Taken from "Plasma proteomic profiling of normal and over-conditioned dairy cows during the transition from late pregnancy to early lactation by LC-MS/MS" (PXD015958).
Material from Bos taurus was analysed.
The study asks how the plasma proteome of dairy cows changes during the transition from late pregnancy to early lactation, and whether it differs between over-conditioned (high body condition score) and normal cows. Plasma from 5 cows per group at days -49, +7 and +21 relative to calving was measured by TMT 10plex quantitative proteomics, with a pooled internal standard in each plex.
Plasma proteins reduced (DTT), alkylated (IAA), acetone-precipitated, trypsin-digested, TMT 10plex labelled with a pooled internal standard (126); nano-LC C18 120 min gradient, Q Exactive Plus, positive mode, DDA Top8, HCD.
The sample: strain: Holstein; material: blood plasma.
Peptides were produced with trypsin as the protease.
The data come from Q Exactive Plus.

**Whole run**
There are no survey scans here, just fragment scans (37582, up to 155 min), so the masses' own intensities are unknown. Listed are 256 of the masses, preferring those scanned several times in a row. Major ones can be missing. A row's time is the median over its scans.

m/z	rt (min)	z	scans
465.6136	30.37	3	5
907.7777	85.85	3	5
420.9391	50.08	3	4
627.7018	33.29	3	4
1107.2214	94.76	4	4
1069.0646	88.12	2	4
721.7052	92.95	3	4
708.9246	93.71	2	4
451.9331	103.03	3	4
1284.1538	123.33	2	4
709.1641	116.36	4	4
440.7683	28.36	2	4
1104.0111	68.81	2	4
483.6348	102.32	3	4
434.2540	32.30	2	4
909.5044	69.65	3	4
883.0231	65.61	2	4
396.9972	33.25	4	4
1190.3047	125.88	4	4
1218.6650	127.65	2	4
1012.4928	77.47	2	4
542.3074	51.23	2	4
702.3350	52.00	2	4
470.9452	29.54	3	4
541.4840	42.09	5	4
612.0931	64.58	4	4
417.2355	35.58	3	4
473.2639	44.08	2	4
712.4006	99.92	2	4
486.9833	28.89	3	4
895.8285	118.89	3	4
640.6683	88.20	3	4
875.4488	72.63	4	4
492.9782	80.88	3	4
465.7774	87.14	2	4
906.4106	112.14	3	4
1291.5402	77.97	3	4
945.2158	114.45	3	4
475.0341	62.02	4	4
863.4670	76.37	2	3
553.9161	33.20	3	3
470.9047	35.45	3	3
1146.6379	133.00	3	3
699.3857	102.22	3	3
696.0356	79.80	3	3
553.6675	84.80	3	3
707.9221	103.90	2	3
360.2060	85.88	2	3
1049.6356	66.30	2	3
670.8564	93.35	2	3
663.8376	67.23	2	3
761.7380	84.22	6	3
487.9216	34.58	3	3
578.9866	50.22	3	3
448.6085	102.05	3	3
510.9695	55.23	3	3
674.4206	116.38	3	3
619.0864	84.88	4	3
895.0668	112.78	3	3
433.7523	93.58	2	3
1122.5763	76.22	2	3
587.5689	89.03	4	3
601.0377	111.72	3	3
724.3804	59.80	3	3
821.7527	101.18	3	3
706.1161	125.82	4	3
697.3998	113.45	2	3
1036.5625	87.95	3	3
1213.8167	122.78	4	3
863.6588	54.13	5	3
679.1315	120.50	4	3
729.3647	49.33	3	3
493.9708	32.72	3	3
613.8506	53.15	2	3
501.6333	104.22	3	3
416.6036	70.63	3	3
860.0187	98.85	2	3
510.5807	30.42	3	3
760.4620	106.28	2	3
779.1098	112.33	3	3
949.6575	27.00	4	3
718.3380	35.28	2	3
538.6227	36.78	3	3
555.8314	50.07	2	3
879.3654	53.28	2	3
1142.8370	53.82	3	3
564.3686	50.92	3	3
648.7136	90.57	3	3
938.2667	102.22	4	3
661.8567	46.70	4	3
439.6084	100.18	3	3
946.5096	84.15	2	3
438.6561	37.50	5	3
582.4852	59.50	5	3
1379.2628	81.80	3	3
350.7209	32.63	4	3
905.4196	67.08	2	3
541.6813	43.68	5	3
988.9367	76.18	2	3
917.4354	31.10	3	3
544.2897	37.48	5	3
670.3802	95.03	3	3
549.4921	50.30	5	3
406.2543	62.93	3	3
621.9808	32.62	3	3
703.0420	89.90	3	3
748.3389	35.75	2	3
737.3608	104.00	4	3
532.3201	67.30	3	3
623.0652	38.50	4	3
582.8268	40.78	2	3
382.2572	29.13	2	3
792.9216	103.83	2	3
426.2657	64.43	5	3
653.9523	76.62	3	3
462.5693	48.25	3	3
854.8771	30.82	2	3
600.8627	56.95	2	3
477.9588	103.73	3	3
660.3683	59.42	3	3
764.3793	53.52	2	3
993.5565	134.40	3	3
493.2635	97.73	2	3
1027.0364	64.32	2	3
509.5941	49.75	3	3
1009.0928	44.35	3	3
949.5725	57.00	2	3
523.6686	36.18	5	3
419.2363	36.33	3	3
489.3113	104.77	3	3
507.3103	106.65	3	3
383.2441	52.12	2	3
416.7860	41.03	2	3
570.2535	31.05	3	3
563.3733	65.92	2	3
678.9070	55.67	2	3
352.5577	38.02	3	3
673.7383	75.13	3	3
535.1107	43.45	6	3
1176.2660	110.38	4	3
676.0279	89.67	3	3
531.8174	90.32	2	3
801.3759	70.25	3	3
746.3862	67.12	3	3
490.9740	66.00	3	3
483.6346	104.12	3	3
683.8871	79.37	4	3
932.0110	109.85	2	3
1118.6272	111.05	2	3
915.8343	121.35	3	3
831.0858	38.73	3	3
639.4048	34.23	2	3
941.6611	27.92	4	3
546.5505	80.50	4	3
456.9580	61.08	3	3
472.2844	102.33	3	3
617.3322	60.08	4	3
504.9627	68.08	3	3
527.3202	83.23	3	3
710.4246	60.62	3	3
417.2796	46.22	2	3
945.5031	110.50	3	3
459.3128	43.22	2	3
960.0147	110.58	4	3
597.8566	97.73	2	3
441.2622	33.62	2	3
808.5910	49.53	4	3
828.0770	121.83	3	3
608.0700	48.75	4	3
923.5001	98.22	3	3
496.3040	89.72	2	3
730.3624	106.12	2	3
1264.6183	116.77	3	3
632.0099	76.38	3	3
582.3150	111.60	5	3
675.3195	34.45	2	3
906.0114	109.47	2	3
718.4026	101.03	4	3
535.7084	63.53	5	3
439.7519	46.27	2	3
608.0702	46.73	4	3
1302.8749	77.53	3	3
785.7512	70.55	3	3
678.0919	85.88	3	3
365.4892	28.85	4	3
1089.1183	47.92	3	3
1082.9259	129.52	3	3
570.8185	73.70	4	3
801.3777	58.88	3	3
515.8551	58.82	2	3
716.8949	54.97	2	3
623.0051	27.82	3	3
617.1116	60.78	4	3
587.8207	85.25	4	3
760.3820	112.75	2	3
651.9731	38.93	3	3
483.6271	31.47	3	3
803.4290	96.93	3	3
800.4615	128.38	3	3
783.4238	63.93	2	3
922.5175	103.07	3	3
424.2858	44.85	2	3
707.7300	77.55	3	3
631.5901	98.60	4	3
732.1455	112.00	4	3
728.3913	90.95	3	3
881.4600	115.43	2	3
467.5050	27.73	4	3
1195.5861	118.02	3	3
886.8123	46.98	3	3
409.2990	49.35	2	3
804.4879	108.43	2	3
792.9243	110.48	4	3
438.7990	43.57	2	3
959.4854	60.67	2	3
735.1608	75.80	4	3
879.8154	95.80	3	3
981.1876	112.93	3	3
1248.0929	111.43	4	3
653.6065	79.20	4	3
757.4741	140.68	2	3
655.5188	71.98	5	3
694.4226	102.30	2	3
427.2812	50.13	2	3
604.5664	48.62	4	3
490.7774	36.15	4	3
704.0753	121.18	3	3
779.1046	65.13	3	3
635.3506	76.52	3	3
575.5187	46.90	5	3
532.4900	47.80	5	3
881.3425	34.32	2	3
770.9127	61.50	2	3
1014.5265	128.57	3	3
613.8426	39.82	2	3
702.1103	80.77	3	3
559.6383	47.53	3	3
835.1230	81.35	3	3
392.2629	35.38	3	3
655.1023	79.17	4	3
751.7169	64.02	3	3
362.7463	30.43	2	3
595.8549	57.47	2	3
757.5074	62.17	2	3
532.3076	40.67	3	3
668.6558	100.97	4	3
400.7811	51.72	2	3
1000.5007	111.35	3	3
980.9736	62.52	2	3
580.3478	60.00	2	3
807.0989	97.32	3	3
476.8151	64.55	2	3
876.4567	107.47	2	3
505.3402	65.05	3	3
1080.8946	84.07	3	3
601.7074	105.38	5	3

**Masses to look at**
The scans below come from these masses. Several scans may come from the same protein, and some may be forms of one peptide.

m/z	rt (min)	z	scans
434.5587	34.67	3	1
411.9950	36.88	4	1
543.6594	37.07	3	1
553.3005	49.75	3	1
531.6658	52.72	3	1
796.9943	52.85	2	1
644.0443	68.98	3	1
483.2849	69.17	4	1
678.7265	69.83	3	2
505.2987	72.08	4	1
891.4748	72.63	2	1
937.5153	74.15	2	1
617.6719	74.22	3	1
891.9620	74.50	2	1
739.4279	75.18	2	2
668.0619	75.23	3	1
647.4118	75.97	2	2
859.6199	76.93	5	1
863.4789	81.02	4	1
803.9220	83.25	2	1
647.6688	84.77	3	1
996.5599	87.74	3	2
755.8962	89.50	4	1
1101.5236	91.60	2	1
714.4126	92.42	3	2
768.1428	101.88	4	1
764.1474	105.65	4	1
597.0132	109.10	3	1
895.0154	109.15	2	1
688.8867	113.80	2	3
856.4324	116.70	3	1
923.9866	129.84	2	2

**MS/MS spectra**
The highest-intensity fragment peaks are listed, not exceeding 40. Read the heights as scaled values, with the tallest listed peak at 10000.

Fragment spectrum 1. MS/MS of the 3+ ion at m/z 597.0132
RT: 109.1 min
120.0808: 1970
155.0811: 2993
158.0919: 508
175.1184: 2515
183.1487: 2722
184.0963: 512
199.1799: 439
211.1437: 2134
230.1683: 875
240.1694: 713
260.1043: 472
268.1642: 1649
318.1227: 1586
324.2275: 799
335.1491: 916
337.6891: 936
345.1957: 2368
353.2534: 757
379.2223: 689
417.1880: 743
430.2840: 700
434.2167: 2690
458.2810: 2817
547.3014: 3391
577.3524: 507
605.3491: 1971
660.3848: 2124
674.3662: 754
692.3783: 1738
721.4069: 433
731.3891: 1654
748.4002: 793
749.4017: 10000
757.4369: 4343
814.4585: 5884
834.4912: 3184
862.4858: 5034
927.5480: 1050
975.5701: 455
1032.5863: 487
Putative peptide: (+229.16)-DLFSGLIGPLIVC(+57.02)R 99%
Fragment ions: 749.4017: b5+, 814.4585: y7+, 862.4858: b6+, 757.4369: y6+, 547.3014: y4+, 834.4912: a6+, 155.0811: GP internal, 458.2810: b2+, 183.1487: PL-CO internal, 434.2167: y3+, 175.1184: y1+, 345.1957: b1+, 211.1437: PL internal, 660.3848: y5+, 605.3491: b3+, 120.0808: immonium F, 692.3783: b4+, 731.3891: b5-H2O+, 268.1642: IGP internal, 318.1227: y2-NH3+, 927.5480: y8+, 335.1491: y2+, 230.1683: intact tag, 324.2275: PLI internal, 674.3662: b4-H2O+, 417.1880: y3-NH3+, 430.2840: a2+, 379.2223: y6++, 158.0919: y1-NH3+, 577.3524: a3+, 1032.5863: b8+, 260.1043: VC(+57.02) internal, 975.5701: b7+, 721.4069: a5+

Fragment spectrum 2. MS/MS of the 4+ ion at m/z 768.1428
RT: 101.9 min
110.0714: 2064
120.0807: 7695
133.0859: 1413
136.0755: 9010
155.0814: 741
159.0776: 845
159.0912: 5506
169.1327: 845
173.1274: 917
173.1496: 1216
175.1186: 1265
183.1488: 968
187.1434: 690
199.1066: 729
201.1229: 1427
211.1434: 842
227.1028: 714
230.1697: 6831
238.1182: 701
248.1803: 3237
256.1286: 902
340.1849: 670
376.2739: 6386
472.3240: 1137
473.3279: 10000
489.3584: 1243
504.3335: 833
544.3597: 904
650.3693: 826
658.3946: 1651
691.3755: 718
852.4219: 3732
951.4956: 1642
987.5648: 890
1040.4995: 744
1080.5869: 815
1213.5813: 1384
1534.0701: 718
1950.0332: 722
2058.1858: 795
Putative peptide: (+229.16)-GVYTSDVFDLFPGTYQTVEM(+15.99)TPK(+229.16) 85%; or (+229.16)-GVYTSDVFDLFP(+15.99)GTYQTVEMTPK(+229.16) 5%
The peaks do not settle the modification site.
Fragment ions for the first candidate: 473.3279: y2+, 136.0755: immonium Y, 120.0807: immonium F, 230.1697: intact tag, 376.2739: y1+, 852.4219: b6+, 951.4956: b7+, 201.1229: TV internal, 1213.5813: b9+, 173.1274: TV-CO internal, 256.1286: PGT internal, 159.0776: GT internal, 650.3693: b4+, 155.0814: PG internal, 199.1066: TP internal, 238.1182: PGT-H2O internal

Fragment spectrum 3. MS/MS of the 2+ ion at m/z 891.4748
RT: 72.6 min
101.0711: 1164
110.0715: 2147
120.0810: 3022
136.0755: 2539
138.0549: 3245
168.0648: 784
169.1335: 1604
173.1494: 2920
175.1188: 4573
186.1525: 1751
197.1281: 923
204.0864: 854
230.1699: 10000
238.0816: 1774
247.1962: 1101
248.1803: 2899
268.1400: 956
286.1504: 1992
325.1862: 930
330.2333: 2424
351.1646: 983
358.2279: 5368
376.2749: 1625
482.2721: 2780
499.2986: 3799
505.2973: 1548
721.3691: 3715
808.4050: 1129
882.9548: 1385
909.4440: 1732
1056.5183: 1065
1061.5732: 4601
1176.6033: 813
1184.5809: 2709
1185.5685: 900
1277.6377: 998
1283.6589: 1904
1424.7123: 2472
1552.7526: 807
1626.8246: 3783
Putative peptide: (+229.16)-QFTDSTFQVPVQR 99%
Fragment ions: 230.1699: intact tag, 358.2279: b1+, 1061.5732: y9+, 175.1188: y1+, 499.2986: y4+, 721.3691: b4+, 120.0810: immonium F, 482.2721: y4-NH3+, 1184.5809: b8+, 1424.7123: y12+, 330.2333: a1+, 286.1504: y2-NH3+, 1283.6589: b9+, 909.4440: b6+, 169.1335: VP-CO internal, 505.2973: b2+, 882.9548: precursor-NH3++, 101.0711: immonium Q, 808.4050: b5+, 1056.5183: b7+, 1277.6377: y11+, 325.1862: QVP internal, 197.1281: VP internal, 1176.6033: y10+

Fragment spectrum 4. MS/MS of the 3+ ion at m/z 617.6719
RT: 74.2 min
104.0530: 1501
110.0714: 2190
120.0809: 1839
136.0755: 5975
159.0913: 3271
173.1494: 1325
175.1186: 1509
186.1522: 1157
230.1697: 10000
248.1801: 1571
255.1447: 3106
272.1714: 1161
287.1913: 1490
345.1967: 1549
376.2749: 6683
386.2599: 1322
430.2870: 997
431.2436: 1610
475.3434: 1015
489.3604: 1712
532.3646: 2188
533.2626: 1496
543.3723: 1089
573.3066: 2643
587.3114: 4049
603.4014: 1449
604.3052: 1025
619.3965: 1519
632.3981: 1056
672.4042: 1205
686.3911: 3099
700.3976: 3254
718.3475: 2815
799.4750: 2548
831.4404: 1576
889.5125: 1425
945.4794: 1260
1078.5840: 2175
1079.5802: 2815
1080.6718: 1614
Putative peptide: (+229.16)-GWNLMNQGTSGVK(+229.16) selected as M+1 99%
Fragment ions: 230.1697: intact tag, 376.2749: y1+, 587.3114: b3+, 159.0913: immonium W, 700.3976: b4+, 532.3646: y3+, 831.4404: b5+, 619.3965: y4+, 104.0530: immonium M, 287.1913: b1+, 945.4794: b6+, 672.4042: a4+, 475.3434: y2+

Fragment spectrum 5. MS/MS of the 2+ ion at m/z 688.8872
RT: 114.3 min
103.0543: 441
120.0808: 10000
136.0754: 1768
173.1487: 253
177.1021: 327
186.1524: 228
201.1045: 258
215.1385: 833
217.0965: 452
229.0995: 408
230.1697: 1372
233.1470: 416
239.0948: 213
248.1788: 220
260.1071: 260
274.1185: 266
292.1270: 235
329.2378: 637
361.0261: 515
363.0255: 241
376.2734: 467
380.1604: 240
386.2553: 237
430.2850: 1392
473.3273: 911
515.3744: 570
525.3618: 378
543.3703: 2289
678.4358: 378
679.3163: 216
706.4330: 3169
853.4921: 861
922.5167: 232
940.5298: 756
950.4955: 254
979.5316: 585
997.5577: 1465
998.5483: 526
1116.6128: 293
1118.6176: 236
Putative peptide: (+229.16)-VTIYFSGFLT 99%
Fragment ions: 120.0808: immonium F, 706.4330: b4+, 543.3703: b3+, 136.0754: immonium Y, 997.5577: b7+, 430.2850: b2+, 230.1697: intact tag, 853.4921: b5+, 215.1385: y2-H2O+, 940.5298: b6+, 329.2378: b1+, 979.5316: b7-H2O+, 515.3744: a3+, 233.1470: y2+, 525.3618: b3-H2O+, 678.4358: a4+, 274.1185: FSG-H2O internal, 292.1270: FSG internal, 922.5167: b6-H2O+

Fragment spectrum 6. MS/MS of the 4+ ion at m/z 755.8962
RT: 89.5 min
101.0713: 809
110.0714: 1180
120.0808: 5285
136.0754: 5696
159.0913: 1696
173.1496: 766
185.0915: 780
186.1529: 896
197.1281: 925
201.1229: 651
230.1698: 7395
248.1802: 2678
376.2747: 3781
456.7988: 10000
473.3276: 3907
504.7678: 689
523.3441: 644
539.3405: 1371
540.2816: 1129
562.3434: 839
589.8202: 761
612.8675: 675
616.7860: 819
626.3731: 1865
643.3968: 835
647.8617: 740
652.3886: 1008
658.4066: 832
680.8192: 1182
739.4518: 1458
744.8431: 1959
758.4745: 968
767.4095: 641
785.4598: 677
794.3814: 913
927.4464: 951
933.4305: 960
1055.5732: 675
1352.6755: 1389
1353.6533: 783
Putative peptide: (+229.16)-YDHQTQTEQQVYDIGFVLSYK(+229.16) 90%
Fragment ions: 230.1698: intact tag, 136.0754: immonium Y, 120.0808: immonium F, 376.2747: y1+, 744.8431: b10++, 626.3731: y3+, 739.4518: y4+, 539.3405: y2+, 680.8192: b9++, 110.0714: immonium H, 933.4305: b13++, 794.3814: b11++, 616.7860: b8++, 101.0713: immonium Q

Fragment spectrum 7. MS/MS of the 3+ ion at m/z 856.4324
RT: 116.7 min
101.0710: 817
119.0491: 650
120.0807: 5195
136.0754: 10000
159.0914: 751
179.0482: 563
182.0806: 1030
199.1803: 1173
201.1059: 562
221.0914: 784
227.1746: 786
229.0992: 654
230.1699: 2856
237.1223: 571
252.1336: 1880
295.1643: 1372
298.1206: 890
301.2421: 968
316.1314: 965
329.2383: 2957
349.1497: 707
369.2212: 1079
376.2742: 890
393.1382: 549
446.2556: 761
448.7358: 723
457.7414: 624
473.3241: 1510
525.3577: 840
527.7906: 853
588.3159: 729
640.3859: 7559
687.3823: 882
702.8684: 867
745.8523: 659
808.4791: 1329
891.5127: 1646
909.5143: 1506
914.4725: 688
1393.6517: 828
Putative peptide: (+229.16)-VPVDPATYGQFYGGDSYIILY 90%
Fragment ions: 136.0754: immonium Y, 640.3859: b4+, 120.0807: immonium F, 329.2383: b1+, 230.1699: intact tag, 891.5127: b7-H2O+, 909.5143: b7+, 295.1643: y2+, 808.4791: b6+, 199.1803: II-CO internal, 182.0806: y1+, 301.2421: a1+, 525.3577: b3+, 101.0710: immonium Q, 227.1746: II internal, 221.0914: YG internal, 349.1497: YGQ internal, 393.1382: YGGD internal

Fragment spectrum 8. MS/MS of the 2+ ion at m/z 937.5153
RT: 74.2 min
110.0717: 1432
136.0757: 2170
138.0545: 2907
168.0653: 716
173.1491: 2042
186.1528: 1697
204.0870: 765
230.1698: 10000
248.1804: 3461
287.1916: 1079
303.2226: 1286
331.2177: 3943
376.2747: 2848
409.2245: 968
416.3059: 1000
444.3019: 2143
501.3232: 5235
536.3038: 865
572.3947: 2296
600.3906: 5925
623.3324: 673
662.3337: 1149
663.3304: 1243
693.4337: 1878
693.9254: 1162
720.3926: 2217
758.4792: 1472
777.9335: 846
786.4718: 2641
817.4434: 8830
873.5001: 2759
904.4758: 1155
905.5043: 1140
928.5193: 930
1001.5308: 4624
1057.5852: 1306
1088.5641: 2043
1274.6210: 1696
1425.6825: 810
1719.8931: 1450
Putative peptide: (+229.16)-TIGVWSPSPPSC(+57.02)K(+229.16) 99%
Fragment ions: 230.1698: intact tag, 817.4434: y5+, 600.3906: b4+, 501.3232: b3+, 1001.5308: y7+, 331.2177: b1+, 376.2747: y1+, 873.5001: b6+, 786.4718: b5+, 572.3947: a4+, 720.3926: y4+, 444.3019: b2+, 1088.5641: y8+, 758.4792: a5+, 1057.5852: b8+, 303.2226: a1+, 904.4758: y6+, 416.3059: a2+, 928.5193: precursor-H2O++, 536.3038: y2+, 623.3324: y3+

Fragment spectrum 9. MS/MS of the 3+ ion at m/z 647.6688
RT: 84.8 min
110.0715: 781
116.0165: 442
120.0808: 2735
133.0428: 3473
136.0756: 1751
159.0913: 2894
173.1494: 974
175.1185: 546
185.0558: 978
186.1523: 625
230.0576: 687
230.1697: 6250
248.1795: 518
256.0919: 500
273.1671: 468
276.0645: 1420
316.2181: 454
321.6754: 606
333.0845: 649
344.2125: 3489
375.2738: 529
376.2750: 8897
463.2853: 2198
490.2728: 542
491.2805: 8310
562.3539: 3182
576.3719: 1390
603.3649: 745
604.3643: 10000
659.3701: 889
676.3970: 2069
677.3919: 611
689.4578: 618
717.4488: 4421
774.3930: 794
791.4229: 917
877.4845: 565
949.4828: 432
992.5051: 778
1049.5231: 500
Putative peptide: (+229.16)-NFLIC(+57.02)DGTDNWK(+229.16) 99%
Fragment ions: 604.3643: b3+, 376.2750: y1+, 491.2805: b2+, 230.1697: intact tag, 717.4488: b4+, 344.2125: b1+, 133.0428: immonium C(cam), 562.3539: y2+, 159.0913: immonium W, 120.0808: immonium F, 463.2853: a2+, 676.3970: y3+, 276.0645: C(+57.02)D internal, 576.3719: a3+, 791.4229: y4+, 659.3701: y3-NH3+, 774.3930: y4-NH3+, 992.5051: b6+, 333.0845: C(+57.02)DG internal, 689.4578: a4+, 877.4845: b5+, 1049.5231: b7+, 273.1671: y2-NH3++, 316.2181: a1+

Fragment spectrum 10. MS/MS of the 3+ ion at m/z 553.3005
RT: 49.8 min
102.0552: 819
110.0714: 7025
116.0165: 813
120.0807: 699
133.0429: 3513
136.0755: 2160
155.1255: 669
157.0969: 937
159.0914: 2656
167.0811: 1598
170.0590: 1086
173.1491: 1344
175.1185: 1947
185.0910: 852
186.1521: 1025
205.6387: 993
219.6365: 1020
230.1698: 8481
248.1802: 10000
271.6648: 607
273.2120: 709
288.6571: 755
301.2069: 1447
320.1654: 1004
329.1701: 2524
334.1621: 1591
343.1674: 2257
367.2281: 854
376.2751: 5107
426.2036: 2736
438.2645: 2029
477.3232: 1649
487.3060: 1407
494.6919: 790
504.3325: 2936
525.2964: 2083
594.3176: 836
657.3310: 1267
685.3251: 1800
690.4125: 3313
Putative peptide: (+229.16)-AHSC(+57.02)PSVWQK(+229.16) 99%
Fragment ions: 230.1698: intact tag, 110.0714: immonium H, 376.2751: y1+, 133.0429: immonium C(cam), 690.4125: y3+, 504.3325: y2+, 426.2036: b6-H2O++, 159.0914: immonium W, 343.1674: b4++, 525.2964: b3+, 438.2645: b2+, 685.3251: b4+, 167.0811: PS-H2O internal, 334.1621: b4-H2O++, 301.2069: b1+, 487.3060: y2-NH3+, 657.3310: a4+, 219.6365: b2++, 157.0969: PS-CO internal, 185.0910: PS internal, 273.2120: a1+

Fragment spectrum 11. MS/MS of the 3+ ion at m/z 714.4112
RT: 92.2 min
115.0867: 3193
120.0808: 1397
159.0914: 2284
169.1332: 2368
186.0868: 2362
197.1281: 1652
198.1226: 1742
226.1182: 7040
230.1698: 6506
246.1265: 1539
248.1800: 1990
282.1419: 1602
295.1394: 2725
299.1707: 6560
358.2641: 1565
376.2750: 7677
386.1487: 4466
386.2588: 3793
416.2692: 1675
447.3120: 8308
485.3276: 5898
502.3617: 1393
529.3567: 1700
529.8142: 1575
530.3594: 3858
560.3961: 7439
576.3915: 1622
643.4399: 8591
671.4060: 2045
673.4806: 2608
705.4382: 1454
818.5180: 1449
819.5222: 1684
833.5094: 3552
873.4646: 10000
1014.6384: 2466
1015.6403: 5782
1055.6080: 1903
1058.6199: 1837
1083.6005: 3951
Putative peptide: (+229.16)-GVVWSDPLPQC(+57.02)IIAK(+229.16) 99%
Fragment ions: 873.4646: b6+, 447.3120: y2+, 376.2750: y1+, 560.3961: y3+, 226.1182: PQ internal, 230.1698: intact tag, 485.3276: b3+, 386.1487: PQC(+57.02) internal, 1083.6005: b8+, 386.2588: b2+, 833.5094: y5+, 673.4806: y4+, 159.0914: immonium W, 671.4060: b4+, 1055.6080: a8+, 1058.6199: y7+, 198.1226: PQ-CO internal, 529.8142: y7++, 358.2641: a2+

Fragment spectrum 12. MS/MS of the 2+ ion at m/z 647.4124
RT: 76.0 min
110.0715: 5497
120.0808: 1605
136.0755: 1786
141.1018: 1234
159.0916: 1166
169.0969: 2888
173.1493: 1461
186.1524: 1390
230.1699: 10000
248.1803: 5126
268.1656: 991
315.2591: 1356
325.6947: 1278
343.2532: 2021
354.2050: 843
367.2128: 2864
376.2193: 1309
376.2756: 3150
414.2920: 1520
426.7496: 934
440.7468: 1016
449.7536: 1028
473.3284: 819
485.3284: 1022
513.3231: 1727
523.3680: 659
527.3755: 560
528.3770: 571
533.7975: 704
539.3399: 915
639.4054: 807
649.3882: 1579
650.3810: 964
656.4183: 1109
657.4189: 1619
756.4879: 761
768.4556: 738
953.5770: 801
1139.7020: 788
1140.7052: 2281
Putative peptide: (+229.16)-LALEVYK(+229.16) 99%
Fragment ions: 230.1699: intact tag, 376.2756: y1+, 343.2532: b1+, 136.0755: immonium Y, 414.2920: b2+, 315.2591: a1+, 656.4183: b4+, 539.3399: y2+, 527.3755: b3+

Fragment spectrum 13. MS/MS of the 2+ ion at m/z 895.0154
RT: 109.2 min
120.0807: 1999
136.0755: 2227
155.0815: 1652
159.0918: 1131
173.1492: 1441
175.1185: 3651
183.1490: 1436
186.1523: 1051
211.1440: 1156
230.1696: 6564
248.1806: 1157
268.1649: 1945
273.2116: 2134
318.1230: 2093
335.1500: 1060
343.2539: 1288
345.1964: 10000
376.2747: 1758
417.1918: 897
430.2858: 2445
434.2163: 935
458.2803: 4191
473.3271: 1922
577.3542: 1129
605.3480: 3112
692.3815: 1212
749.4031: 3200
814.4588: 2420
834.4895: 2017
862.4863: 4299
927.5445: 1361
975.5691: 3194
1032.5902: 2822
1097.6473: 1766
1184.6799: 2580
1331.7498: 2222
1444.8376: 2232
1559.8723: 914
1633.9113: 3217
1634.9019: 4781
The same neutral mass as scan 1, in a different charge state and at about the same time. The peaks in common include scan 1's b6+, b7+, b8+, y1+, y2+, y3+, y7+ and y8+.
Putative peptide: (+229.16)-DLFSGLIGPLIVC(+57.02)R 99%
Fragment ions: 345.1964: b1+, 230.1696: intact tag, 862.4863: b6+, 458.2803: b2+, 175.1185: y1+, 749.4031: b5+, 975.5691: b7+, 605.3480: b3+, 1032.5902: b8+, 1184.6799: y11+, 430.2858: a2+, 814.4588: y7+, 1444.8376: y13+, 1331.7498: y12+, 318.1230: y2-NH3+, 834.4895: a6+, 120.0807: immonium F, 268.1649: IGP internal, 1097.6473: y10+, 155.0815: GP internal, 183.1490: PL-CO internal, 927.5445: y8+, 692.3815: b4+, 211.1440: PL internal, 577.3542: a3+, 335.1500: y2+, 434.2163: y3+, 417.1918: y3-NH3+

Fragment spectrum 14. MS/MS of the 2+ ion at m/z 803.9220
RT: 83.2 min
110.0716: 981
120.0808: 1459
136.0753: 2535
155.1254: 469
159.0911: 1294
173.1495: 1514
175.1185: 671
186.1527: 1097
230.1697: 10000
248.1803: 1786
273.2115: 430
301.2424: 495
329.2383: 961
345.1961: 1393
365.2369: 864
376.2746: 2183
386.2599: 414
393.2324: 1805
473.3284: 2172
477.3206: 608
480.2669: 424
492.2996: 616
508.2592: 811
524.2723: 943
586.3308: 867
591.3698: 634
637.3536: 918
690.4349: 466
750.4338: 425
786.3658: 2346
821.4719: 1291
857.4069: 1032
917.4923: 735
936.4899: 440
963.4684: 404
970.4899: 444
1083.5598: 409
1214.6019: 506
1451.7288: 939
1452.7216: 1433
Putative peptide: (+229.16)-YMFDALC(+57.02)TK(+229.16) 99%
Fragment ions: 230.1697: intact tag, 136.0753: immonium Y, 786.3658: b4+, 376.2746: y1+, 393.2324: b1+, 120.0808: immonium F, 821.4719: y5+, 857.4069: b5+, 524.2723: b2+, 637.3536: y3+, 365.2369: a1+, 477.3206: y2+, 1214.6019: y8+, 970.4899: b6+, 936.4899: y6+, 750.4338: y4+, 1083.5598: y7+

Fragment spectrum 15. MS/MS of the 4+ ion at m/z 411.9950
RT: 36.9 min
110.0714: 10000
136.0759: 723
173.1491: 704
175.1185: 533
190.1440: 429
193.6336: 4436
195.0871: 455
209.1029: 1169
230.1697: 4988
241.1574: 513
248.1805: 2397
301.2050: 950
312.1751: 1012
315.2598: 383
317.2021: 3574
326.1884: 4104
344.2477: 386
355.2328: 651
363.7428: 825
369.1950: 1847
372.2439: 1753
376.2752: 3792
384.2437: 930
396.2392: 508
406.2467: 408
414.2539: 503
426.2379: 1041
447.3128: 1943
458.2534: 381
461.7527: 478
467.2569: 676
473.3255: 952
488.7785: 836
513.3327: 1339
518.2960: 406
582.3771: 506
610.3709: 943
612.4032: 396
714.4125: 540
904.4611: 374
Putative peptide: (+229.16)-SPPVIAH(+15.99)GQHK(+229.16) 40%; or (+229.16)-SPPVIAHGQH(+15.99)K(+229.16) 5%; or something unlisted 55%
The peaks do not settle the modification site.
Fragment ions for the first candidate: 110.0714: immonium H, 230.1697: intact tag, 376.2752: y1+, 317.2021: b1+, 513.3327: y2+, 426.2379: y5++, 610.3709: b4+, 396.2392: b2-H2O+, 582.3771: a4+, 414.2539: b2+, 461.7527: y6++, 518.2960: y7++

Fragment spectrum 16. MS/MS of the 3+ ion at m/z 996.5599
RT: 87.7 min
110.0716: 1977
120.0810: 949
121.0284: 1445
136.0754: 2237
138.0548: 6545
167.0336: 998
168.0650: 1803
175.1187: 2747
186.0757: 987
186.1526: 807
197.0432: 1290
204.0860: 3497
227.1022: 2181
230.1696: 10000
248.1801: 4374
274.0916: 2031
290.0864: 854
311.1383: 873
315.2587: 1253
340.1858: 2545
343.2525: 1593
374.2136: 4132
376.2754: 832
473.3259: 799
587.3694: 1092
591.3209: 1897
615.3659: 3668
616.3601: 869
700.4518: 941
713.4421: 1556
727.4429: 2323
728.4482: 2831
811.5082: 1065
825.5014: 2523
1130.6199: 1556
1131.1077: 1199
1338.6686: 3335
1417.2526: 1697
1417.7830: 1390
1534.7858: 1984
Putative peptide: (+229.16)-LSGQLPSPSK(+229.16)PVPFTEVLYN(+0.98)AQR 90%
Fragment ions: 230.1696: intact tag, 374.2136: y3+, 615.3659: b4+, 1338.6686: y11+, 728.4482: b5+, 175.1187: y1+, 825.5014: b6+, 727.4429: b10++, 136.0754: immonium Y, 1534.7858: y13+, 343.2525: b1+, 1130.6199: y18++, 315.2587: a1+, 587.3694: a4+, 120.0810: immonium F, 700.4518: a5+

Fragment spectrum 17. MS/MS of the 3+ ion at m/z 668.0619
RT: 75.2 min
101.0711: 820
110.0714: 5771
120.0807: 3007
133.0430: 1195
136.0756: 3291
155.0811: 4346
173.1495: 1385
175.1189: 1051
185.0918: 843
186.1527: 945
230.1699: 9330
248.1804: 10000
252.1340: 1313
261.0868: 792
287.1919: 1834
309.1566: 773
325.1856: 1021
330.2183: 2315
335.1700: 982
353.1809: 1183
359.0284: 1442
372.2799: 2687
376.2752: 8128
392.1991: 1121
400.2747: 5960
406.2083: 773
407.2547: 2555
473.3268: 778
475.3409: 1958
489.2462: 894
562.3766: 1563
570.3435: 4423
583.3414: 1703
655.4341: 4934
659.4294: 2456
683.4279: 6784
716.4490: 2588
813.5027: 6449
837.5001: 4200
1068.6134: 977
Putative peptide: (+229.16)-GIP(+15.99)GLPGPPGTPGPSVK(+229.16) 75%; or something unlisted 25%
Fragment ions: 230.1699: intact tag, 376.2752: y1+, 683.4279: b5+, 813.5027: y6+, 400.2747: b2+, 655.4341: a5+, 570.3435: b4+, 155.0811: PG internal, 837.5001: b7+, 372.2799: a2+, 716.4490: y5+, 407.2547: y6++, 659.4294: y4+, 330.2183: y4++, 475.3409: y2+, 287.1919: b1+, 583.3414: y10++, 562.3766: y3+, 252.1340: PGP internal, 353.1809: PPGT internal, 325.1856: GLPG internal, 1068.6134: y9+, 185.0918: PS internal, 406.2083: PGPPG internal, 309.1566: GPPG internal

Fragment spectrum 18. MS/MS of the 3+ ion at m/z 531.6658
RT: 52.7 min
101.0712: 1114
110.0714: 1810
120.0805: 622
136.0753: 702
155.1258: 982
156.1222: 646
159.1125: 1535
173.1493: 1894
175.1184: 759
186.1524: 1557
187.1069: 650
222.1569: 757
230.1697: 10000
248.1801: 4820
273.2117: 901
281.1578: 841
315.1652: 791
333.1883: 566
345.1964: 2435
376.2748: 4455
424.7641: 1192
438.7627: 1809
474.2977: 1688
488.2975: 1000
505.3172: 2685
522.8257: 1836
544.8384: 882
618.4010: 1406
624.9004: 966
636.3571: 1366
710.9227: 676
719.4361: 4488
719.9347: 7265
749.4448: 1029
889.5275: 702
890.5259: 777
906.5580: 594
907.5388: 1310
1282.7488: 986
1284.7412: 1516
Putative peptide: (+229.16)-DK(+229.16)SSVLEK(+229.16) 99%
Fragment ions: 230.1697: intact tag, 376.2748: y1+, 505.3172: y2+, 345.1964: b1+, 438.7627: b4++, 618.4010: y3+, 488.2975: b5++, 624.9004: y7++, 544.8384: b6++

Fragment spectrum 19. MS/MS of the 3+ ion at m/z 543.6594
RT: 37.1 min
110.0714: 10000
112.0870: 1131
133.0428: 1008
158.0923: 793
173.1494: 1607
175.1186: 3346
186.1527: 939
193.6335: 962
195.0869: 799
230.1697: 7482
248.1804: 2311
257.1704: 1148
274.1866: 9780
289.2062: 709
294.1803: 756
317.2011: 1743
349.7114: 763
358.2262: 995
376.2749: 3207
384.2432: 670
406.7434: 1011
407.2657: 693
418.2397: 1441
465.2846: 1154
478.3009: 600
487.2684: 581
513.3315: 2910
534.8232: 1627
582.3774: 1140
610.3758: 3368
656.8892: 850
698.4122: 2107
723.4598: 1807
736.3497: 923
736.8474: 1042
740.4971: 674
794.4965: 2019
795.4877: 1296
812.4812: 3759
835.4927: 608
Putative peptide: (+229.16)-SPPVIAHGQHK(+229.16) 99%
Fragment ions: 110.0714: immonium H, 230.1697: intact tag, 610.3758: b4+, 376.2749: y1+, 513.3315: y2+, 698.4122: y4+, 794.4965: b6+, 723.4598: b5+, 317.2011: b1+, 418.2397: y5++, 257.1704: y2++, 582.3774: a4+, 656.8892: y10++, 195.0869: HG internal, 349.7114: y4++, 294.1803: PPV internal, 289.2062: a1+, 407.2657: PPVI internal, 478.3009: PPVIA internal

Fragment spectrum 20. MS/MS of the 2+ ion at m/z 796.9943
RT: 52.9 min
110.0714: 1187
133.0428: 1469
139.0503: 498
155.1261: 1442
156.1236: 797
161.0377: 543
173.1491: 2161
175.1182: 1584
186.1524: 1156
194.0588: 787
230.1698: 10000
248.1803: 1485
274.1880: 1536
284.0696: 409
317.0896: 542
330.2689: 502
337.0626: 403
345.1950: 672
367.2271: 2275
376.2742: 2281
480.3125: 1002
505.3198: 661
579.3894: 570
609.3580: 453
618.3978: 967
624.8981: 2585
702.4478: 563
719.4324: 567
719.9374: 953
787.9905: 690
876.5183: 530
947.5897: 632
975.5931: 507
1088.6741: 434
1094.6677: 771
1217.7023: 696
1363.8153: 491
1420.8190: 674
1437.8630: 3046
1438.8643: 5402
The same neutral mass as scan 18, in a different charge state and at about the same time. The peaks in common include scan 18's b1+, y1+, y2+, y3+ and y7++.
Putative peptide: (+229.16)-DK(+229.16)SSVLEK(+229.16) 99%
Fragment ions: 230.1698: intact tag, 624.8981: y7++, 376.2742: y1+, 618.3978: y3+, 1217.7023: b7+, 787.9905: precursor-H2O++, 345.1950: b1+, 505.3198: y2+, 947.5897: a5+, 702.4478: b2+, 876.5183: b4+, 975.5931: b5+, 609.3580: b7++, 1088.6741: b6+

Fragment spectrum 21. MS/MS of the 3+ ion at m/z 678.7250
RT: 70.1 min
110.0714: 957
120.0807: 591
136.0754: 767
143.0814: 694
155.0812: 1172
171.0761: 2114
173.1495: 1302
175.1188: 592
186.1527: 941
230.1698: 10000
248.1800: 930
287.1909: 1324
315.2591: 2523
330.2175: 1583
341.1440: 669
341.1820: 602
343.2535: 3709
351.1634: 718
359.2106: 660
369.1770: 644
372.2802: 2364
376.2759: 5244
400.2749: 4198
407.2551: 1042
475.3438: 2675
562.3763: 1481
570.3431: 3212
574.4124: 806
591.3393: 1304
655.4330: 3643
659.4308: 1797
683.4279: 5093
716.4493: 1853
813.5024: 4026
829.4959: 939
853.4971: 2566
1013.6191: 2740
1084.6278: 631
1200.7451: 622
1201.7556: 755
Putative peptide: (+229.16)-GIP(+15.99)GLP(+15.99)GPP(+15.99)GTPGPSVK(+229.16) 70%; or something unlisted 30%
Fragment ions: 230.1698: intact tag, 376.2759: y1+, 683.4279: b5+, 400.2749: b2+, 813.5024: y6+, 655.4330: a5+, 570.3431: b4+, 475.3438: y2+, 853.4971: b7+, 372.2802: a2+, 171.0761: P(+15.99)G internal, 716.4493: y5+, 659.4308: y4+, 330.2175: y4++, 562.3763: y3+, 287.1909: b1+, 591.3393: y10++, 155.0812: GP internal, 407.2551: y6++, 143.0814: P(+15.99)G-CO internal, 369.1770: PP(+15.99)GT internal, 1084.6278: y9+, 341.1820: GLP(+15.99)G internal

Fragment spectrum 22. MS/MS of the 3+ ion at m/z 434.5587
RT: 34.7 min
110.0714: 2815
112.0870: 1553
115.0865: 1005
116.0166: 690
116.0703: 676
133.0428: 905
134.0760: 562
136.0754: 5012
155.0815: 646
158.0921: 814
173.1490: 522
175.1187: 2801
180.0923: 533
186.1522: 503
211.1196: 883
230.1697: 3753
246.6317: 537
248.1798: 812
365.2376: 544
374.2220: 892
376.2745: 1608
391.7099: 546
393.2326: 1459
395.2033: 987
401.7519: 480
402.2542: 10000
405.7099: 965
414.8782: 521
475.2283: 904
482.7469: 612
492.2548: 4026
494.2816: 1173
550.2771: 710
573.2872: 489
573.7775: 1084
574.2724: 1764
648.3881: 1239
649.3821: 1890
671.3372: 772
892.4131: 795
Putative peptide: (+229.16)-YTC(+57.02)RPGYR 99%
Fragment ions: 136.0754: immonium Y, 492.2548: y4+, 230.1697: intact tag, 175.1187: y1+, 112.0870: immonium R-NH3, 393.2326: b1+, 494.2816: b2+, 395.2033: y3+, 405.7099: b4++, 133.0428: immonium C(cam), 475.2283: y4-NH3+, 158.0921: y1-NH3+, 892.4131: y7-NH3+, 482.7469: b6++, 365.2376: a1+, 246.6317: y4++

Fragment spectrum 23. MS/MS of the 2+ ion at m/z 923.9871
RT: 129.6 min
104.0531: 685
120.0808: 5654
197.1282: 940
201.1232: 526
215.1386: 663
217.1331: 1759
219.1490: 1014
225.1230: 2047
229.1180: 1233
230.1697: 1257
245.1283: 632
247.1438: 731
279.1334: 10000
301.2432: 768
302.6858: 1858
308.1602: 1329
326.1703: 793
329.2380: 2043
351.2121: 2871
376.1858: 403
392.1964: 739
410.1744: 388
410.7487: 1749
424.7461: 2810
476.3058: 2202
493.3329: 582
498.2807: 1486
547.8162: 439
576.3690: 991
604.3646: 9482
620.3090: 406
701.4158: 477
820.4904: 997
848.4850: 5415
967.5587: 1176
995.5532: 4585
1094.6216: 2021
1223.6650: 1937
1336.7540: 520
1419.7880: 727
Putative peptide: none found

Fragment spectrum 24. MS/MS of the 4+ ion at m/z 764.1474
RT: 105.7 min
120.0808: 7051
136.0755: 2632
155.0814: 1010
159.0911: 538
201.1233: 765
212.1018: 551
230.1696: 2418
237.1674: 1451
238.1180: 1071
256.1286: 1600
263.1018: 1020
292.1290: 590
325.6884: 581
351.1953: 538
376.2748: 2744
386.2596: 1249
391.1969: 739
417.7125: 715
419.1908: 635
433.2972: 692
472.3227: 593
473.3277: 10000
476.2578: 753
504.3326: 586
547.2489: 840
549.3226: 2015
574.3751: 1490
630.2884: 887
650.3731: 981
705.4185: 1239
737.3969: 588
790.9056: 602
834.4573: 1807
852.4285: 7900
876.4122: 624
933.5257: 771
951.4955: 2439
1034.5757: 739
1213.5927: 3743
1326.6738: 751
Relative to scan 2, this peptide measures about 15.98 Da lighter. Shared peaks include that scan's b4+, b6+, b7+, b9+, y1+ and y2+.
Putative peptide: (+229.16)-GVYTSDVFDLFPGTYQTVEMTPK(+229.16) 99%
Fragment ions: 473.3277: y2+, 852.4285: b6+, 120.0808: immonium F, 1213.5927: b9+, 376.2748: y1+, 136.0755: immonium Y, 951.4955: b7+, 230.1696: intact tag, 549.3226: b3+, 834.4573: y5+, 256.1286: PGT internal, 574.3751: y3+, 237.1674: y2++, 386.2596: b2+, 705.4185: y4+, 238.1180: PGT-H2O internal, 263.1018: FD internal, 155.0814: PG internal, 650.3731: b4+, 547.2489: PGTYQ internal, 933.5257: y6+, 201.1233: TV internal, 1326.6738: b10+, 1034.5757: y7+, 419.1908: PGTY internal, 790.9056: y12++, 292.1290: YQ internal, 737.3969: b5+

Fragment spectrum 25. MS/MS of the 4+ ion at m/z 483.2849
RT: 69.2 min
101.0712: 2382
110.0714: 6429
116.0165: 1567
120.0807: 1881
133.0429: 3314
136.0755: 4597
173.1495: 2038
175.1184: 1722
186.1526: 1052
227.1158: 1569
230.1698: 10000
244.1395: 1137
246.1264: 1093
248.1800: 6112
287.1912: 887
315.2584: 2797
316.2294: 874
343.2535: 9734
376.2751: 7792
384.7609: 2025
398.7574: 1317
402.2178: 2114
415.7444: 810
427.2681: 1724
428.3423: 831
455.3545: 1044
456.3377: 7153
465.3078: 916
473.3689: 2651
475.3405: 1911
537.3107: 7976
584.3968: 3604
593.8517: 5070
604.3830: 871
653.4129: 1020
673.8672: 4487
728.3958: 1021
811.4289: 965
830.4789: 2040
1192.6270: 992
Putative peptide: (+229.16)-LLQC(+57.02)LSRPEEVK(+229.16) 99%
Fragment ions: 230.1698: intact tag, 343.2535: b1+, 537.3107: y7++, 376.2751: y1+, 456.3377: b2+, 593.8517: y8++, 673.8672: y9++, 584.3968: b3+, 133.0429: immonium C(cam), 315.2584: a1+, 101.0712: immonium Q, 830.4789: y5+, 475.3405: y2+, 244.1395: SR internal, 728.3958: b10++, 604.3830: y3+, 428.3423: a2+, 415.7444: y5++

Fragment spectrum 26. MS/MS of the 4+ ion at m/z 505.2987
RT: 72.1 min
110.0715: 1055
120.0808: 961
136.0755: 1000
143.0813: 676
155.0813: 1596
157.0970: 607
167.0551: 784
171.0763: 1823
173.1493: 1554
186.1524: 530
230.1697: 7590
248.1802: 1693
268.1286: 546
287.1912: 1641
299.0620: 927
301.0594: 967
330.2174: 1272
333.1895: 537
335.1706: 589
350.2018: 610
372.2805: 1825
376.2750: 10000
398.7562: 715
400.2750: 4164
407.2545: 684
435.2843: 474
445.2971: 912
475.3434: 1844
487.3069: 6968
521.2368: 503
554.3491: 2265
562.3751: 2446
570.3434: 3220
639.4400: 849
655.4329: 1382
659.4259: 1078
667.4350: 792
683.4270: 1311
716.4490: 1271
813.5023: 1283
Putative peptide: (+229.16)-GIP(+15.99)GLPGPP(+15.99)GTPGPSVK(+229.16) 30%; or (+229.16)-GIP(+15.99)GLP(+15.99)GPPGTPGPSVK(+229.16) 30%; or (+229.16)-GIPGLP(+15.99)GPP(+15.99)GTPGPSVK(+229.16) 10%; or something unlisted 30%
The peaks do not settle the modification site.
Fragment ions for the first candidate: 376.2750: y1+, 230.1697: intact tag, 400.2750: b2+, 570.3434: b4+, 562.3751: y3+, 475.3434: y2+, 372.2805: a2+, 171.0763: P(+15.99)G internal, 287.1912: b1+, 155.0813: PG internal, 655.4329: a5+, 683.4270: b5+, 813.5023: y6+, 330.2174: y4++, 716.4490: y5+, 659.4259: y4+, 407.2545: y6++, 143.0813: P(+15.99)G-CO internal, 268.1286: GPP(+15.99) internal

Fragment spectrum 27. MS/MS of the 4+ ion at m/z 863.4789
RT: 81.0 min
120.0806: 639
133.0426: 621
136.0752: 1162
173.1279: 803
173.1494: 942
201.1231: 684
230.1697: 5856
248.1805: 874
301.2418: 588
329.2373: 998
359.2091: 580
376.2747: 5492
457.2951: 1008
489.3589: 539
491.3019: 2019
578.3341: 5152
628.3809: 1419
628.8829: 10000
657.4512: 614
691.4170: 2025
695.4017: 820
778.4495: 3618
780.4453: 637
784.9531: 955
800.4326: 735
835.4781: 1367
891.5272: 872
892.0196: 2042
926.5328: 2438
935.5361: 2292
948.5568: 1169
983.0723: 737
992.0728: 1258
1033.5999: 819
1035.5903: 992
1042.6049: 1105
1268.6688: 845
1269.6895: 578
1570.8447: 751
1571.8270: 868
Putative peptide: (+229.16)-ESGPSLVK(+229.16)PSQTLSLTC(+57.02)TASGLSLSDK(+229.16) 75%; or something unlisted 25%
Fragment ions: 628.8829: b8++, 230.1697: intact tag, 376.2747: y1+, 578.3341: y3+, 778.4495: y5+, 926.5328: b14-H2O++, 935.5361: b14++, 892.0196: b13++, 691.4170: y4+, 491.3019: y2+, 835.4781: b12++, 992.0728: b15++, 948.5568: y7+, 1042.6049: b16++, 1035.5903: y8+, 784.9531: b11++, 891.5272: y6+, 1033.5999: b16-H2O++, 173.1279: SL-CO internal, 983.0723: b15-H2O++, 800.4326: b6+, 201.1231: SL internal, 133.0426: immonium C(cam), 657.4512: SLVK(+229.16) internal, 359.2091: b1+

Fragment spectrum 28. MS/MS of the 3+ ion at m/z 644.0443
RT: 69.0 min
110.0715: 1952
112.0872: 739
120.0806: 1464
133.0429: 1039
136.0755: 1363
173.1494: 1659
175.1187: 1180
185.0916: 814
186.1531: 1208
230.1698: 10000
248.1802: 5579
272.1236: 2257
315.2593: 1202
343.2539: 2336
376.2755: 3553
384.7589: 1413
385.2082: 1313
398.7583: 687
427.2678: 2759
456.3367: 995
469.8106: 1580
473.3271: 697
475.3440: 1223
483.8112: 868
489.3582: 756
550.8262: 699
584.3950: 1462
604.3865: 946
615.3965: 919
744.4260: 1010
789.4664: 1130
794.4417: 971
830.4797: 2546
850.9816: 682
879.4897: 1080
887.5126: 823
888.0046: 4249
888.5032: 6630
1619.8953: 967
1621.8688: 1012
Same neutral mass as scan 25, at another charge and at about the same time. Recurring here: that scan's b1+, b2+, b3+, y1+, y2+, y3+ and y5+.
Putative peptide: (+229.16)-LLQC(+57.02)LSRPEEVK(+229.16) 99%
Fragment ions: 230.1698: intact tag, 376.2755: y1+, 830.4797: y5+, 343.2539: b1+, 584.3950: b3+, 475.3440: y2+, 315.2593: a1+, 133.0429: immonium C(cam), 744.4260: b4+, 456.3367: b2+, 794.4417: y11++, 604.3865: y3+, 112.0872: immonium R-NH3, 550.8262: b7++

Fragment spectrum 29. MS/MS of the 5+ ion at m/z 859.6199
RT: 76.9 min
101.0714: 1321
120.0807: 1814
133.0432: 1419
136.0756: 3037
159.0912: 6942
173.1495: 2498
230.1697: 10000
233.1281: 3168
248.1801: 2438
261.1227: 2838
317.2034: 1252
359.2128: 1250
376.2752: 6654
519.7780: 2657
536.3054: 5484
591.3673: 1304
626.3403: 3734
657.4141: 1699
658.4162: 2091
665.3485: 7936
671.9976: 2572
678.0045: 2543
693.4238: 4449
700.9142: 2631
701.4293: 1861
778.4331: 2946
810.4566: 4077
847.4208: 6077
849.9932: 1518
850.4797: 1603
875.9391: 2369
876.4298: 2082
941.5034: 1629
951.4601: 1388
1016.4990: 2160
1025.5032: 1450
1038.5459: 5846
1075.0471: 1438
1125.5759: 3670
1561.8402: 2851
Putative peptide: (+229.16)-C(+57.02)HFGYK(+229.16)PETDGPTTVTC(+57.02)QSNLEWSPYIEC(+57.02)K(+229.16) selected as M+2 75%; or (+229.16)-C(+57.02)HFGYK(+229.16)PETDGPTTVTC(+57.02)QSN(+0.98)LEWSPYIEC(+57.02)K(+229.16) selected as M+1 10%; or something unlisted 15%
A deamidated peptide is hard to tell from a heavier isotope of the unmodified one.
Fragment ions for the first candidate: 230.1697: intact tag, 665.3485: y3+, 159.0912: immonium W, 376.2752: y1+, 847.4208: b10++, 1038.5459: y6+, 536.3054: y2+, 626.3403: b6++, 1125.5759: y7+, 233.1281: PY-CO internal, 136.0756: immonium Y, 778.4331: y4+, 261.1227: PY internal, 519.7780: y6++, 875.9391: b11++, 1016.4990: b14-H2O++, 120.0807: immonium F, 941.5034: y5+, 1025.5032: b14++, 1075.0471: b15++, 133.0432: immonium C(cam), 951.4601: b21+++, 101.0714: immonium Q

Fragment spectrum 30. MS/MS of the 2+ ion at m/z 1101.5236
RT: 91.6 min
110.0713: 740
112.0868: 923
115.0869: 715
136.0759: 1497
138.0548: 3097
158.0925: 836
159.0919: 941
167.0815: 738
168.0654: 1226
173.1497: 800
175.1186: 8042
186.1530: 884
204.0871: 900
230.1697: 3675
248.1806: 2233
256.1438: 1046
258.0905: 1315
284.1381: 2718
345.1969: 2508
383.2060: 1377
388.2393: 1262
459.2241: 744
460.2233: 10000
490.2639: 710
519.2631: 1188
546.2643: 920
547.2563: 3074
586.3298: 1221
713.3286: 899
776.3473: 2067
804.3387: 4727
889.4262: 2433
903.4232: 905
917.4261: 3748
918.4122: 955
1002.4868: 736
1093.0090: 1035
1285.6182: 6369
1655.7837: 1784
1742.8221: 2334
Putative peptide: (+229.16)-DDSPC(+57.02)IPWVYYSTVDR 99%
Fragment ions: 460.2233: b2+, 175.1186: y1+, 1285.6182: y10+, 804.3387: b5+, 917.4261: b6+, 230.1697: intact tag, 547.2563: b3+, 284.1381: PW internal, 345.1969: b1+, 889.4262: a6+, 1742.8221: y14+, 776.3473: a5+, 1655.7837: y13+, 136.0759: immonium Y, 383.2060: PWV internal, 258.0905: PC(+57.02) internal, 519.2631: a3+, 256.1438: PW-CO internal, 1093.0090: precursor-NH3++, 159.0919: immonium W, 112.0868: immonium R-NH3, 903.4232: y7+, 158.0925: y1-NH3+, 1002.4868: y8+, 490.2639: y4+

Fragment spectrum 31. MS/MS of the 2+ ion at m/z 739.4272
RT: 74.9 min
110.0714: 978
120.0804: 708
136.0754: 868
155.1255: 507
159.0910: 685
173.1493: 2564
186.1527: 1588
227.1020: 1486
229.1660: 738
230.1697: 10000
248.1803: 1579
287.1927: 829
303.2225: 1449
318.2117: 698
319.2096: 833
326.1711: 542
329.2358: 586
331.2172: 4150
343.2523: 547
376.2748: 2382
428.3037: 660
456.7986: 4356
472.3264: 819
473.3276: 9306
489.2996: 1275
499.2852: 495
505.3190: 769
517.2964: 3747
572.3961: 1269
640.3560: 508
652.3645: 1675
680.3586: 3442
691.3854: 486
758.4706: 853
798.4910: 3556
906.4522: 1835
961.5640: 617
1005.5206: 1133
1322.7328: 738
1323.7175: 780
Putative peptide: (+229.16)-TWYPEVPK(+229.16) 99%
Fragment ions: 230.1697: intact tag, 473.3276: y2+, 331.2172: b1+, 517.2964: b2+, 798.4910: y5+, 680.3586: b3+, 376.2748: y1+, 906.4522: b5+, 652.3645: a3+, 227.1020: PE internal, 303.2225: a1+, 489.2996: a2+, 572.3961: y3+, 1005.5206: b6+, 136.0754: immonium Y, 159.0910: immonium W, 326.1711: PEV internal, 499.2852: b2-H2O+

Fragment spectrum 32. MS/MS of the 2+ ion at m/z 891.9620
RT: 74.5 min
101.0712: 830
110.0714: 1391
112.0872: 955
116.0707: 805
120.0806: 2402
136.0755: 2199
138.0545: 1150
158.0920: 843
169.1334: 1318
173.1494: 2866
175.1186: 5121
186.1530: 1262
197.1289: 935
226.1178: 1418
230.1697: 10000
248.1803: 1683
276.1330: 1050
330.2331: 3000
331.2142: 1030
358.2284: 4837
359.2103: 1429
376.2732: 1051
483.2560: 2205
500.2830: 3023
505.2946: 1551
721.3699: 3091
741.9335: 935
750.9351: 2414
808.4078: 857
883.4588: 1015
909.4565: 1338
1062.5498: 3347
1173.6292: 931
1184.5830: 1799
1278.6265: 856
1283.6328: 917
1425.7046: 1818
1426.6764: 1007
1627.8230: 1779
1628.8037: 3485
Relative to scan 3, the neutral mass is about 0.97 Da heavier. Shared peaks include that scan's b1+, b2+, b4+, b5+, b6+, b8+, b9+ and y1+. Shifted by that mass: that scan's y4+ to 500.2830, y9+ to 1062.5498, y11+ to 1278.6265, y12+ to 1425.7046.
Putative peptide: (+229.16)-QFTDSTFQVPVQ(+0.98)R 98%
Fragment ions: 230.1697: intact tag, 175.1186: y1+, 358.2284: b1+, 1062.5498: y9+, 721.3699: b4+, 500.2830: y4+, 330.2331: a1+, 120.0806: immonium F, 483.2560: y4-NH3+, 1425.7046: y12+, 1184.5830: b8+, 505.2946: b2+, 909.4565: b6+, 169.1334: VP-CO internal, 276.1330: FQ internal, 883.4588: precursor-NH3++, 112.0872: immonium R-NH3, 197.1289: VP internal, 1283.6328: b9+, 808.4078: b5+, 1278.6265: y11+, 158.0920: y1-NH3+, 101.0712: immonium Q

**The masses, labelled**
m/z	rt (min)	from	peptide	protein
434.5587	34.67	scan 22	(+229.16)-YTC(+57.02)RPGYR	C4BPA
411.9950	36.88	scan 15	(+229.16)-SPPVIAH(+15.99)GQHK(+229.16) (only a guess)	C4BPA, if the peptide is right
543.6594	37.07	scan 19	(+229.16)-SPPVIAHGQHK(+229.16)	C4BPA
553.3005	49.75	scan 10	(+229.16)-AHSC(+57.02)PSVWQK(+229.16)	PROS1
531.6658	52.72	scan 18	(+229.16)-DK(+229.16)SSVLEK(+229.16)	Protein HP-20 homolog (Q2KIT0)
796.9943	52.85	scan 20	(+229.16)-DK(+229.16)SSVLEK(+229.16)	Protein HP-20 homolog (Q2KIT0)
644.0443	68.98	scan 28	(+229.16)-LLQC(+57.02)LSRPEEVK(+229.16)	C4BPA
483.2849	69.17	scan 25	(+229.16)-LLQC(+57.02)LSRPEEVK(+229.16)	C4BPA
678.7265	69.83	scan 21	(+229.16)-GIP(+15.99)GLP(+15.99)GPP(+15.99)GTPGPSVK(+229.16) (uncertain)	Protein HP-20 homolog (Q2KIT0), if the peptide is right
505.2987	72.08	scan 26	(+229.16)-GIP(+15.99)GLPGPP(+15.99)GTPGPSVK(+229.16) (only a guess)	Protein HP-20 homolog (Q2KIT0), if the peptide is right
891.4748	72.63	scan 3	(+229.16)-QFTDSTFQVPVQR	ferroxidase (A0A3Q1NJB1)
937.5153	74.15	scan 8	(+229.16)-TIGVWSPSPPSC(+57.02)K(+229.16)	C4BPA
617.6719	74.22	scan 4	(+229.16)-GWNLMNQGTSGVK(+229.16) selected as M+1	PROS1
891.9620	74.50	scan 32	(+229.16)-QFTDSTFQVPVQ(+0.98)R	ferroxidase (A0A3Q1NJB1)
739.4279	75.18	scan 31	(+229.16)-TWYPEVPK(+229.16)	C4BPA
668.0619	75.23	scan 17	(+229.16)-GIP(+15.99)GLPGPPGTPGPSVK(+229.16) (uncertain)	Protein HP-20 homolog (Q2KIT0), if the peptide is right
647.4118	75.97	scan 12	(+229.16)-LALEVYK(+229.16)	C4BPA
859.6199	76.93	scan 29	(+229.16)-C(+57.02)HFGYK(+229.16)PETDGPTTVTC(+57.02)QSNLEWSPYIEC(+57.02)K(+229.16) selected as M+2 (uncertain)	C4BPA
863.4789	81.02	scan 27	(+229.16)-ESGPSLVK(+229.16)PSQTLSLTC(+57.02)TASGLSLSDK(+229.16) (uncertain)	-
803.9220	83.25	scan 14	(+229.16)-YMFDALC(+57.02)TK(+229.16)	C4BPA
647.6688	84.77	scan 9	(+229.16)-NFLIC(+57.02)DGTDNWK(+229.16)	C4BPA
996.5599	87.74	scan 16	(+229.16)-LSGQLPSPSK(+229.16)PVPFTEVLYN(+0.98)AQR	Protein HP-20 homolog (Q2KIT0)
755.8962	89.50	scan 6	(+229.16)-YDHQTQTEQQVYDIGFVLSYK(+229.16)	C4BPA
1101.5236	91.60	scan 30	(+229.16)-DDSPC(+57.02)IPWVYYSTVDR	ferroxidase (A0A3Q1NJB1)
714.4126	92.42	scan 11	(+229.16)-GVVWSDPLPQC(+57.02)IIAK(+229.16)	C4BPA
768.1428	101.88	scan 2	(+229.16)-GVYTSDVFDLFPGTYQTVEM(+15.99)TPK(+229.16) (site uncertain)	ferroxidase (A0A3Q1NJB1)
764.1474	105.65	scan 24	(+229.16)-GVYTSDVFDLFPGTYQTVEMTPK(+229.16)	ferroxidase (A0A3Q1NJB1)
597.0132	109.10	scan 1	(+229.16)-DLFSGLIGPLIVC(+57.02)R	ferroxidase (A0A3Q1NJB1)
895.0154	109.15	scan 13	(+229.16)-DLFSGLIGPLIVC(+57.02)R	ferroxidase (A0A3Q1NJB1)
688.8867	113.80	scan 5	(+229.16)-VTIYFSGFLT	Protein HP-20 homolog (Q2KIT0)
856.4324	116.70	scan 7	(+229.16)-VPVDPATYGQFYGGDSYIILY	GSN
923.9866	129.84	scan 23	unknown	-

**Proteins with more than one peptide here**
- Scans 1, 2, 3, 13, 24, 30 and 32: 4 peptides of ferroxidase (CP, A0A3Q1NJB1). These scans cover residues 781-793, 865-880, 883-896 and 1004-1026 of its 1060 residues.
- Scans 4 and 10: 2 peptides of Vitamin K-dependent protein S (PROS1, P07224). These scans cover residues 452-464 and 662-671 of its 675 residues.
- Scans 5, 16, 18 and 20: 3 peptides of Protein HP-20 homolog (Q2KIT0). These scans cover residues 75-97, 134-141 and 182-191 of its 191 residues. Scans 17, 21 and 26 may belong here too.
- Scans 6, 8, 9, 11, 12, 14, 19, 22, 25, 28, 29 and 31: 11 peptides of C4b-binding protein alpha chain (C4BPA, Q28065). These scans cover residues 78-85, 91-102, 159-173, 223-235, 313-363, 406-414, 431-441, 533-540 and 558-576 of its 610 residues. Scan 15 may belong here too.